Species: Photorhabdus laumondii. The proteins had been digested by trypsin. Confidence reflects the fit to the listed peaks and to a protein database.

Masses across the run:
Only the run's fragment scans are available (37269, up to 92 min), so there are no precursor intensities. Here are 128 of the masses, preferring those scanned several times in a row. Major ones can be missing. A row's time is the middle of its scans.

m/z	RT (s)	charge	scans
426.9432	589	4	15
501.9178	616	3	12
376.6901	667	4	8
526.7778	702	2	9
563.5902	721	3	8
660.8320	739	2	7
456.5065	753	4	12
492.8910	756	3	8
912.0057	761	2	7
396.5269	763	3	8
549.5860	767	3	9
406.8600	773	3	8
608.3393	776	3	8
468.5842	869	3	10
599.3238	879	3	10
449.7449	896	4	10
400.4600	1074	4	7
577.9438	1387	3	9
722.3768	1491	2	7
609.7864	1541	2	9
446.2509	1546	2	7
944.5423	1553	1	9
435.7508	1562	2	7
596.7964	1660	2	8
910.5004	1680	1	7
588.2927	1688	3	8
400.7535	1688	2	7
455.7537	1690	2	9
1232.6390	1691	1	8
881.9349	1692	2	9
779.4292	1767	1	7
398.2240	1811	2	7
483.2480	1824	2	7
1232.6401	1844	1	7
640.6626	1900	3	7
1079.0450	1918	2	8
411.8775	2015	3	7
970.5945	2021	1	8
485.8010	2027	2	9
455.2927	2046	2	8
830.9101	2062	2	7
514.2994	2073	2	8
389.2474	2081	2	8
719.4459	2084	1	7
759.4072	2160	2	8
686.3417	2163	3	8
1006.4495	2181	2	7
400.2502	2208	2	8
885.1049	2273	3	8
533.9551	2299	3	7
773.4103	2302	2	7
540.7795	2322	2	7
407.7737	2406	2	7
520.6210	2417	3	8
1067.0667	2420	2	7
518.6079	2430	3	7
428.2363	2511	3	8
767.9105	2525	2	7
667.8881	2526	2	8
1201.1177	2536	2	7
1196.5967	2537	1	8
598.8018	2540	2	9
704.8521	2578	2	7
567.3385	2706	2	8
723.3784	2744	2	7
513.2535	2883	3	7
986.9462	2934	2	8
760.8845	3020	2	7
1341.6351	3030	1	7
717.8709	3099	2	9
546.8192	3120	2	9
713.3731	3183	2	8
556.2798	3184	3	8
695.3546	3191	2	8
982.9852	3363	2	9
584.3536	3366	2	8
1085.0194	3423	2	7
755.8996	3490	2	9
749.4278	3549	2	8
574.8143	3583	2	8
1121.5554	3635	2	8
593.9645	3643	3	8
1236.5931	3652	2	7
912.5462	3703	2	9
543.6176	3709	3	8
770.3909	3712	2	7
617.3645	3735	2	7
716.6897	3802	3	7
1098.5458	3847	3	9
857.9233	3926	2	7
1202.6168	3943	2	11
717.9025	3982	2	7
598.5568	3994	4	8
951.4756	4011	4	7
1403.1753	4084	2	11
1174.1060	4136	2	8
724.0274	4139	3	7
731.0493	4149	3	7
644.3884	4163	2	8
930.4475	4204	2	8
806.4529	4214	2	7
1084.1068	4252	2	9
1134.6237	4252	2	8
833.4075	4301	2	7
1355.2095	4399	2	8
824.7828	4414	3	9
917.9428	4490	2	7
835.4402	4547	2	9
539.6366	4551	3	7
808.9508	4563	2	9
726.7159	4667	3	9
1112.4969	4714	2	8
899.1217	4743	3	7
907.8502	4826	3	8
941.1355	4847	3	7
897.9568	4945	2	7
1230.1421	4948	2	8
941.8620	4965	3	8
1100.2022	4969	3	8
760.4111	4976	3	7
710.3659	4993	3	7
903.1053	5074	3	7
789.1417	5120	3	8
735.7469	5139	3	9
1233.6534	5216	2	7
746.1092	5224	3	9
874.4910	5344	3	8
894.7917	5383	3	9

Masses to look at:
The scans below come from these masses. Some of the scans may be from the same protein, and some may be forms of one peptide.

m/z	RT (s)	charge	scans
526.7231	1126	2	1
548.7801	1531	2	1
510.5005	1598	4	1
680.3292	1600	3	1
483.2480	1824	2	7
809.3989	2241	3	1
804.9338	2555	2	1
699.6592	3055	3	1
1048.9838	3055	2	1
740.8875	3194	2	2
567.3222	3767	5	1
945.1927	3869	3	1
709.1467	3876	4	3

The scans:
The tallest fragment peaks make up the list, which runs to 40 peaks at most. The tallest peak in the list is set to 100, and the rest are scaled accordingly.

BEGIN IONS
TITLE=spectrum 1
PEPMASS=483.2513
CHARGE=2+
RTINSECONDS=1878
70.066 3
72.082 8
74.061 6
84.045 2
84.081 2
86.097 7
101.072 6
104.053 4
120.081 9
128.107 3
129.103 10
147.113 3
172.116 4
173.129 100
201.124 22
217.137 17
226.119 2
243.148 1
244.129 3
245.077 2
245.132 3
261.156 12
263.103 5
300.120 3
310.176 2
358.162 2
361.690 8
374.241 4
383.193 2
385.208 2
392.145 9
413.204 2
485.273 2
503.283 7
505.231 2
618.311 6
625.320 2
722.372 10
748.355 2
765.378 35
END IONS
Match: TVFDELNK (99%)
Identified fragments:
mz,ion
147.113,y1
261.156,y2
374.241,y3
503.283,y4
618.311,y5
765.378,y6
383.193,y6++
201.124,b2
129.103,y1-H2O
243.148,y2-H2O
244.129,y2-NH3
485.273,y4-H2O
748.355,y6-NH3
74.061,a1
173.129,a2
245.077,int. DE
263.103,int. FD
358.162,int. DEL
392.145,int. FDE
505.231,int. FDEL
72.082,V immonium
84.045,E-H2O immonium
84.081,K-NH3 immonium
86.097,L/I immonium
120.081,F immonium

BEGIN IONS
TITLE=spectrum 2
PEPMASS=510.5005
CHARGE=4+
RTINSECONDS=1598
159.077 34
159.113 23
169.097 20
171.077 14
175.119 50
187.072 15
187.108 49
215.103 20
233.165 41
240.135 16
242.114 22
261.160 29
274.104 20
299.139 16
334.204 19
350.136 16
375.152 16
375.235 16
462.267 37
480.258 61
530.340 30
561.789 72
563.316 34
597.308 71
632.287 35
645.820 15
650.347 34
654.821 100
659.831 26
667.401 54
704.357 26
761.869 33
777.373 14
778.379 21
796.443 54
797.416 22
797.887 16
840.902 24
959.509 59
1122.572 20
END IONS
Match: VSATSADVDAYYEHNLKR (99%)
Identified fragments:
mz,ion
175.119,y1
530.340,y4
667.401,y5
334.204,y5++
796.443,y6
959.509,y7
480.258,y7++
1122.572,y8
561.789,y8++
597.308,y9++
654.821,y10++
704.357,y11++
761.869,y12++
840.902,y14++
187.108,b2
632.287,b7
645.820,y10-H2O++
169.097,b2-H2O
240.135,b3-H2O
159.113,a2
159.077,int. SA
187.072,int. AD
215.103,int. DV
274.104,int. SAD
350.136,int. DAY
375.152,int. TSAD
Apparently also in the isolation window: IFILHADHEQNASTSTVR, 4+, precursor 510.51. Ions: b2 261.160, y3 375.235, y4 462.267, y5 563.316, y6 650.347

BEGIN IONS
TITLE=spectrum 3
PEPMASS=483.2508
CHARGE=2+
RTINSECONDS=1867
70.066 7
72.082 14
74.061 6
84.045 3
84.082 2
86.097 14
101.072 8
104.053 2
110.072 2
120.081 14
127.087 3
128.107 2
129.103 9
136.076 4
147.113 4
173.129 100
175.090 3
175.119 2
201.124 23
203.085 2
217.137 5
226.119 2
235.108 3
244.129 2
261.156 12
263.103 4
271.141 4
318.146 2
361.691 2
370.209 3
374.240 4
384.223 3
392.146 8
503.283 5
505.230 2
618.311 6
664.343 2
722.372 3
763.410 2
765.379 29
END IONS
Same precursor as scan 1 and at about the same time. The peaks in common include that scan's b2, y1, y2, y3, y4, y5 and y6.
Match: TVFDELNK (99%)
Identified fragments:
mz,ion
147.113,y1
261.156,y2
374.240,y3
503.283,y4
618.311,y5
765.379,y6
201.124,b2
129.103,y1-H2O
244.129,y2-NH3
74.061,a1
173.129,a2
235.108,int. FD-CO
263.103,int. FD
392.146,int. FDE
505.230,int. FDEL
72.082,V immonium
84.045,E-H2O immonium
84.082,K-NH3 immonium
86.097,L/I immonium
120.081,F immonium

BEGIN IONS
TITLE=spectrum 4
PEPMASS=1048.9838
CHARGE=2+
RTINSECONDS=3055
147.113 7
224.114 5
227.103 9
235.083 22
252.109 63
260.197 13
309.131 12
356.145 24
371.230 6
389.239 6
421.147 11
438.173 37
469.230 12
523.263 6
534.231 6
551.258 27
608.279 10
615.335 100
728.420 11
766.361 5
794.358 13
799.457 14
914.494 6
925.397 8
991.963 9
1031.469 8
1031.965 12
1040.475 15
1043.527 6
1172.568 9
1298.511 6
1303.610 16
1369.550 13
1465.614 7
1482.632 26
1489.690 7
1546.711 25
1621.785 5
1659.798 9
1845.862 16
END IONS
Match: NHGEIGWMEEDALPEELK (99%)
Identified fragments:
mz,ion
147.113,y1
260.197,y2
389.239,y3
615.335,y5
728.420,y6
799.457,y7
1043.527,y9
1172.568,y10
1303.610,y11
1489.690,y12
1546.711,y13
1659.798,y14
1845.862,y16
991.963,y17++
252.109,b2
309.131,b3
438.173,b4
551.258,b5
608.279,b6
794.358,b7
925.397,b8
1298.511,b11
1369.550,b12
1482.632,b13
371.230,y3-H2O
235.083,b2-NH3
421.147,b4-NH3
534.231,b5-NH3
1465.614,b13-NH3
224.114,a2
523.263,a5
766.361,a7
1040.475,precursor-NH3++
227.103,int. PE
356.145,int. PEE
469.230,int. LPEE

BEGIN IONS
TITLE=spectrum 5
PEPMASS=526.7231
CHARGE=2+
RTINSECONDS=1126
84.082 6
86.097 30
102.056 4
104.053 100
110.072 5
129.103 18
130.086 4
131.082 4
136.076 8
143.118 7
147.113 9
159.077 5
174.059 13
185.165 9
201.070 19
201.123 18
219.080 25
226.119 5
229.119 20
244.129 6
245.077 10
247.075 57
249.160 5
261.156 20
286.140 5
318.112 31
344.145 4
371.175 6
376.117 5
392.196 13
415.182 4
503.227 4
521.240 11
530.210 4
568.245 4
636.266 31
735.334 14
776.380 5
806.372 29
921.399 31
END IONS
Match: MDAVDEMNK (99%)
Identified fragments:
mz,ion
147.113,y1
261.156,y2
392.196,y3
521.240,y4
636.266,y5
735.334,y6
806.372,y7
921.399,y8
247.075,b2
318.112,b3
129.103,y1-H2O
130.086,y1-NH3
244.129,y2-NH3
503.227,y4-H2O
219.080,a2
245.077,int. DE
286.140,int. DAV
344.145,int. VDE
376.117,int. DEM
415.182,int. AVDE
84.082,K-NH3 immonium
102.056,E immonium
104.053,M immonium

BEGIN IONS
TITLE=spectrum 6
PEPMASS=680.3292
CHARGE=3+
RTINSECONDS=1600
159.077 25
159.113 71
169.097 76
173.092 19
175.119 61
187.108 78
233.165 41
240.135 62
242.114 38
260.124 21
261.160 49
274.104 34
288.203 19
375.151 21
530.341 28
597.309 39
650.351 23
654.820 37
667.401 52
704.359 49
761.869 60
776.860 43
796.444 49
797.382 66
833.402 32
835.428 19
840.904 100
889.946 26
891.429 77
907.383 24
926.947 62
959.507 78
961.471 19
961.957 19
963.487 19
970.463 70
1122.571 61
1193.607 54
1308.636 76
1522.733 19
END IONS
Same neutral mass as scan 2, at another charge and at about the same time. Recurring here: that scan's y6, y7, y8, y9++, y10++, y11++, y12++ and y14++.
Match: VSATSADVDAYYEHNLKR (90%)
Identified fragments:
mz,ion
175.119,y1
530.341,y4
667.401,y5
796.444,y6
959.507,y7
1122.571,y8
1193.607,y9
597.309,y9++
1308.636,y10
654.820,y10++
704.359,y11++
1522.733,y12
761.869,y12++
797.382,y13++
840.904,y14++
891.429,y15++
926.947,y16++
970.463,y17++
187.108,b2
961.957,y17-NH3++
169.097,b2-H2O
240.135,b3-H2O
159.113,a2
159.077,int. SA
173.092,int. AT
242.114,int. SAT-H2O
260.124,int. SAT
274.104,int. SAD
375.151,int. TSAD

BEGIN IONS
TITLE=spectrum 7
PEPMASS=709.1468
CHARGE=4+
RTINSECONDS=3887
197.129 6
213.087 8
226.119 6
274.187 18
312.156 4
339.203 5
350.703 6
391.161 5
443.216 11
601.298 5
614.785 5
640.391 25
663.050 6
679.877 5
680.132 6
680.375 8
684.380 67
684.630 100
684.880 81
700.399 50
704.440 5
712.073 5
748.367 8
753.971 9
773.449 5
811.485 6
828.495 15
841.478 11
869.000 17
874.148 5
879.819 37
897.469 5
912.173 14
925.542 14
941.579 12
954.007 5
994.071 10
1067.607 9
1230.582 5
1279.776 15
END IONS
Match: VPN[Deamidated]GFAIFHLDDVKPQIIKPLSEVR (95%)
Identified fragments:
mz,ion
274.187,y2
700.399,y6
350.703,y6++
828.495,y7
941.579,y8
1279.776,y11
640.391,y11++
704.440,y12++
753.971,y13++
811.485,y14++
869.000,y15++
925.542,y16++
994.071,y17++
663.050,y17+++
773.449,y20+++
841.478,y22+++
879.819,y23+++
912.173,y24+++
684.380,y24++++
197.129,b2
312.156,b3
213.087,int. PN[Deamidated]
226.119,int. PQ
339.203,int. PQI
391.161,int. N[Deamidated]GFA
443.216,int. LDDV
601.298,int. PN[Deamidated]GFAI
684.630,y24++++ M+1
684.880,y24++++ M+2

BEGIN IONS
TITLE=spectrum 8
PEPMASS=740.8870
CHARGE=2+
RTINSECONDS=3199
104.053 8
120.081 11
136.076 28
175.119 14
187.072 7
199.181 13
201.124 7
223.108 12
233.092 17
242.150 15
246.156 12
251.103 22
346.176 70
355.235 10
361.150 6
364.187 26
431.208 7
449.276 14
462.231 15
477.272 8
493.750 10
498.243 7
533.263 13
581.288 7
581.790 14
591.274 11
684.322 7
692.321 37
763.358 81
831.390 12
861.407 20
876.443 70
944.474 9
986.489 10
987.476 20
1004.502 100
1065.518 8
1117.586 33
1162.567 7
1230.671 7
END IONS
Match: YSLIQLATESEAR (99%)
Identified fragments:
mz,ion
175.119,y1
246.156,y2
462.231,y4
591.274,y5
692.321,y6
763.358,y7
876.443,y8
1004.502,y9
1117.586,y10
1230.671,y11
251.103,b2
364.187,b3
477.272,b4
986.489,y9-H2O
987.476,y9-NH3
493.750,y9-H2O++
233.092,b2-H2O
346.176,b3-H2O
223.108,a2
449.276,a4
201.124,int. SL
242.150,int. IQ
355.235,int. LIQ
136.076,Y immonium
Apparently also in the isolation window: YSQVAATGDGPDIIFWAHDR, 3+, precursor 740.36. Ions: y4 498.243, y5 684.322, y6 831.390, y7 944.474

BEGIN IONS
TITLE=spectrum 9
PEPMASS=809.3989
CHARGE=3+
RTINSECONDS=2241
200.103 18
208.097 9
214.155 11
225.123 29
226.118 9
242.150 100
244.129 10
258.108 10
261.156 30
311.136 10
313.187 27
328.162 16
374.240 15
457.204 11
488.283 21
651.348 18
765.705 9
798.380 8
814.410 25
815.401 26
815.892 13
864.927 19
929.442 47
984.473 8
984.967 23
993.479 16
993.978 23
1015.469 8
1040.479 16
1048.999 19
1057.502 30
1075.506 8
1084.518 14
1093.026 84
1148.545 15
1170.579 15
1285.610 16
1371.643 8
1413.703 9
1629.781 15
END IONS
Match: IQAQQEVTDKDLQDYYNLNK (99%)
Identified fragments:
mz,ion
261.156,y2
374.240,y3
488.283,y4
651.348,y5
814.410,y6
929.442,y7
1057.502,y8
1170.579,y9
1285.610,y10
1413.703,y11
1629.781,y13
864.927,y14++
993.479,y16++
1093.026,y18++
242.150,b2
313.187,b3
244.129,y2-NH3
1040.479,y8-NH3
984.473,y16-H2O++
984.967,y16-NH3++
1048.999,y17-NH3++
1084.518,y18-NH3++
1148.545,y19-NH3++
225.123,b2-NH3
798.380,b14-NH3++
214.155,a2
200.103,int. QA
258.108,int. QE
328.162,int. QAQ
457.204,int. AQQE
815.401,y6 M+1
993.978,y16++ M+1

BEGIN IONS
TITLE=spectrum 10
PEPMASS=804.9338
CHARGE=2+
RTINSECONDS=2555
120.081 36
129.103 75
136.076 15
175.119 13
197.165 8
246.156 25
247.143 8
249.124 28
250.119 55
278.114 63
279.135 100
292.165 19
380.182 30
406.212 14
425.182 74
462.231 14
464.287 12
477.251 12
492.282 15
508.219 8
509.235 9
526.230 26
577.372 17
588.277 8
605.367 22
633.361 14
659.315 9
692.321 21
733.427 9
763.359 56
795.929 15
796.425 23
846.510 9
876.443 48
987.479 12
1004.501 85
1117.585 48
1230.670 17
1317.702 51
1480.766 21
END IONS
Relative to scan 8, the neutral mass is about 128.09 Da heavier. Shared peaks include scan 8's y2, y4, y6, y7, y8, y9, y10 and y11. Moved by the same mass: that scan's b3 to 492.282 (b4 here), b4 to 605.367 (b5 here).
Match: KYSLIQLATESEAR (99%)
Identified fragments:
mz,ion
175.119,y1
246.156,y2
462.231,y4
692.321,y6
763.359,y7
876.443,y8
1004.501,y9
1117.585,y10
1230.670,y11
1317.702,y12
1480.766,y13
292.165,b2
492.282,b4
605.367,b5
733.427,b6
846.510,b7
987.479,y9-NH3
464.287,a4
577.372,a5
795.929,precursor-H2O++
796.425,precursor-NH3++
136.076,Y immonium

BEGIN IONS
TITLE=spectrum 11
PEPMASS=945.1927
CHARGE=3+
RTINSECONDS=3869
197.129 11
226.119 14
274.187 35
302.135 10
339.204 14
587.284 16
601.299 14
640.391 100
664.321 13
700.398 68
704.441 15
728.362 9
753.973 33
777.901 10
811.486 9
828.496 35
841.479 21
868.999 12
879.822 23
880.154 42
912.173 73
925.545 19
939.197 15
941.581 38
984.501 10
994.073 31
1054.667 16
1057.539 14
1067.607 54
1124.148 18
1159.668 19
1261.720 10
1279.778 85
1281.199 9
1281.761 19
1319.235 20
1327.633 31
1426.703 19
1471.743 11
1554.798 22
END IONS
Same neutral mass as scan 7, at another charge and at about the same time. The peaks in common include that scan's y13++, y14++, y15++, y16++, y17++, y22+++, y23+++ and y24+++.
Match: VPN[Deamidated]GFAIFHLDDVKPQIIKPLSEVR (98%)
Identified fragments:
mz,ion
274.187,y2
700.398,y6
828.496,y7
941.581,y8
1054.667,y9
1279.778,y11
640.391,y11++
704.441,y12++
753.973,y13++
811.486,y14++
868.999,y15++
925.545,y16++
994.073,y17++
1124.148,y19++
1159.668,y20++
1261.720,y22++
841.479,y22+++
1319.235,y23++
879.822,y23+++
912.173,y24+++
197.129,b2
587.284,b6
984.501,b9
1327.633,b12
664.321,b12++
1426.703,b13
1554.798,b14
777.901,b14++
939.197,precursor-H2O+++
226.119,int. PQ
339.204,int. PQI
601.299,int. PN[Deamidated]GFAI
880.154,y23+++ M+1

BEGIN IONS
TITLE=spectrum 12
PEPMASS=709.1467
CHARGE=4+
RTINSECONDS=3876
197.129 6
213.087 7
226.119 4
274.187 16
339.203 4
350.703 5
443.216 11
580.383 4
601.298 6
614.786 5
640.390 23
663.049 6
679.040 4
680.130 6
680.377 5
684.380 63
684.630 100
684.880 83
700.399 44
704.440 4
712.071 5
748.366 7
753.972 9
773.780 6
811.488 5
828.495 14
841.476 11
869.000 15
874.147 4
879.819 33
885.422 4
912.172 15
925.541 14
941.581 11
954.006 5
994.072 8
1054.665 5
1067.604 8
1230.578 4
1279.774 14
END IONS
The same precursor as scan 7 and at about the same time. Recurring here: scan 7's y15++, y16++, y17++, y17+++, y22+++, y23+++, y24+++ and y24++++.
Match: VPN[Deamidated]GFAIFHLDDVKPQIIKPLSEVR (90%)
Identified fragments:
mz,ion
274.187,y2
700.399,y6
350.703,y6++
828.495,y7
941.581,y8
1054.665,y9
1279.774,y11
640.390,y11++
704.440,y12++
753.972,y13++
811.488,y14++
869.000,y15++
925.541,y16++
994.072,y17++
663.049,y17+++
841.476,y22+++
879.819,y23+++
912.172,y24+++
684.380,y24++++
197.129,b2
213.087,int. PN[Deamidated]
226.119,int. PQ
339.203,int. PQI
443.216,int. LDDV
580.383,int. PQIIK
601.298,int. PN[Deamidated]GFAI
684.630,y24++++ M+1
684.880,y24++++ M+2

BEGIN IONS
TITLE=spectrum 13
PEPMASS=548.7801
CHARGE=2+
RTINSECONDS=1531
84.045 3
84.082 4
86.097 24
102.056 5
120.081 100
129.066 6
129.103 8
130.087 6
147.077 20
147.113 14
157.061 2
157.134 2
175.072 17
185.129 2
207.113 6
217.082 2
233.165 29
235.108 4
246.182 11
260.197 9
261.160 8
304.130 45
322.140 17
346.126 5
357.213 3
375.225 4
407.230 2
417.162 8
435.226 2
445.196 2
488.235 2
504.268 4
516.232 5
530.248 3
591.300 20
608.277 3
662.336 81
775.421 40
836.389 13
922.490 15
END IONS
Match: SSFIASEEVK (99%)
Identified fragments:
mz,ion
147.113,y1
246.182,y2
375.225,y3
504.268,y4
591.300,y5
662.336,y6
775.421,y7
922.490,y8
175.072,b2
322.140,b3
435.226,b4
129.103,y1-H2O
130.087,y1-NH3
357.213,y3-H2O
157.061,b2-H2O
304.130,b3-H2O
147.077,a2
407.230,a4
157.134,int. IA-CO
185.129,int. IA
207.113,int. SF-CO
217.082,int. SE
233.165,int. FI-CO
235.108,int. SF
261.160,int. FI
346.126,int. SEE
417.162,int. ASEE
445.196,int. SEEV
84.045,E-H2O immonium
84.082,K-NH3 immonium
86.097,L/I immonium
102.056,E immonium
120.081,F immonium

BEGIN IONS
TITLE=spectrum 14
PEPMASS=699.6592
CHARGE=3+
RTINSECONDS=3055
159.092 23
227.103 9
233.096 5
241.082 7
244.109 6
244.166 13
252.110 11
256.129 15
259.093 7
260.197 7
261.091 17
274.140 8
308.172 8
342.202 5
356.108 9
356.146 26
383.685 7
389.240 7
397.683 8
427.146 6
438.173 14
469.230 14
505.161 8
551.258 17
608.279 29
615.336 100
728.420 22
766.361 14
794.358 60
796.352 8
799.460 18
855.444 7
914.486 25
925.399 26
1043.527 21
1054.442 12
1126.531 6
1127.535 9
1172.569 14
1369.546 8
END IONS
Same neutral mass as scan 4, in a different charge state and at about the same time. The peaks in common include that scan's b12, y2, y3, y5, y6, y7, y9 and y10.
Match: NHGEIGWMEEDALPEELK (99%)
Identified fragments:
mz,ion
260.197,y2
389.240,y3
615.336,y5
308.172,y5++
728.420,y6
799.460,y7
914.486,y8
1043.527,y9
1172.569,y10
252.110,b2
438.173,b4
551.258,b5
608.279,b6
794.358,b7
397.683,b7++
925.399,b8
1054.442,b9
1369.546,b12
766.361,a7
227.103,int. PE
233.096,int. ME-CO
241.082,int. EE-H2O
244.109,int. GW
259.093,int. EE
261.091,int. ME
356.146,int. PEE
469.230,int. LPEE
505.161,int. MEED
159.092,W immonium

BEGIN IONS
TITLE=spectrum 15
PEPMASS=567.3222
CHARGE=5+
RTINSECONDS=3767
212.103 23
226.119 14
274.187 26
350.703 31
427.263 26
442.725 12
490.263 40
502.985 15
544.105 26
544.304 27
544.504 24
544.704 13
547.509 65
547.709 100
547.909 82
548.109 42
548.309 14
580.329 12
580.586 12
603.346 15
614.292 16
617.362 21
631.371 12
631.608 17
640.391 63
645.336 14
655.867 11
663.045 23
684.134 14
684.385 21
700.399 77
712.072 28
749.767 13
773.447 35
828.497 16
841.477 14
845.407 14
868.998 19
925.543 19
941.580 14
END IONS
Compared with scan 11, this peptide measures about 0.98 Da lighter. Shared peaks include scan 11's y2, y6, y7, y8, y11++, y15++, y16++ and y22+++.
Match: VPNGFAIFHLDDVKPQIIKPLSEVR (99%)
Identified fragments:
mz,ion
274.187,y2
490.263,y4
603.346,y5
700.399,y6
350.703,y6++
828.497,y7
941.580,y8
640.391,y11++
427.263,y11+++
502.985,y13+++
868.998,y15++
925.543,y16++
617.362,y16+++
663.045,y17+++
712.072,y18+++
749.767,y19+++
773.447,y20+++
841.477,y22+++
547.509,y24^5
212.103,int. PN
226.119,int. PQ
547.709,y24^5 M+1
547.909,y24^5 M+2
548.109,y24^5 M+3

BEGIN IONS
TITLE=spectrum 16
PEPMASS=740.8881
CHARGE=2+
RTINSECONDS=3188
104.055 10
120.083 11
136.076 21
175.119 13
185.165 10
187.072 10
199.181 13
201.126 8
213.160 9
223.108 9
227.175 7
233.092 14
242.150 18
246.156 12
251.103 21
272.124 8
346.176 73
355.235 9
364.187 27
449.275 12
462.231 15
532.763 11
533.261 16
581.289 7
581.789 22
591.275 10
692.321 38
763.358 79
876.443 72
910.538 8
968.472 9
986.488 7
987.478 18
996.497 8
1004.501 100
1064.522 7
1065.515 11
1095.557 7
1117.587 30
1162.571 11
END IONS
Same precursor as scan 8 and at about the same time. The peaks in common include that scan's y2, y4, y5, y6, y7, y8, y9 and y10.
Match: YSLIQLATESEAR (99%)
Identified fragments:
mz,ion
175.119,y1
246.156,y2
462.231,y4
591.275,y5
692.321,y6
763.358,y7
876.443,y8
1004.501,y9
1117.587,y10
251.103,b2
364.187,b3
986.488,y9-H2O
987.478,y9-NH3
233.092,b2-H2O
346.176,b3-H2O
223.108,a2
199.181,int. LI-CO
201.126,int. SL
227.175,int. LI
242.150,int. IQ
355.235,int. LIQ
136.076,Y immonium

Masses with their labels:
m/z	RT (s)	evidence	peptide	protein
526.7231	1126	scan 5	MDAVDEMNK	ppiD
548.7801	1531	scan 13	SSFIASEEVK	ppiD
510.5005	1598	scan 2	VSATSADVDAYYEHNLKR	ppiD
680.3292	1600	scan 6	VSATSADVDAYYEHNLKR	ppiD
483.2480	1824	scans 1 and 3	TVFDELNK	ppiD
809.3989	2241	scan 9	IQAQQEVTDKDLQDYYNLNK	ppiD
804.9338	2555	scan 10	KYSLIQLATESEAR	ppiD
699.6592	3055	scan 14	NHGEIGWMEEDALPEELK	ppiD
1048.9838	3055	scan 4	NHGEIGWMEEDALPEELK	ppiD
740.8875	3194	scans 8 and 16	YSLIQLATESEAR	ppiD
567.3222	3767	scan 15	VPNGFAIFHLDDVKPQIIKPLSEVR	ppiD
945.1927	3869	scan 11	VPN[Deamidated]GFAIFHLDDVKPQIIKPLSEVR	ppiD
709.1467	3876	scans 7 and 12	VPN[Deamidated]GFAIFHLDDVKPQIIKPLSEVR	ppiD

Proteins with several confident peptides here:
- Scans 1, 2, 3, 4, 5, 6, 7, 8, 9, 10, 11, 12, 13, 14, 15 and 16: 9 peptides of Periplasmic chaperone PpiD (ppiD, A0A6L9JNT7). These scans cover residues 203-232, 238-264, 272-293, 313-330 and 346-370 of its 623 residues.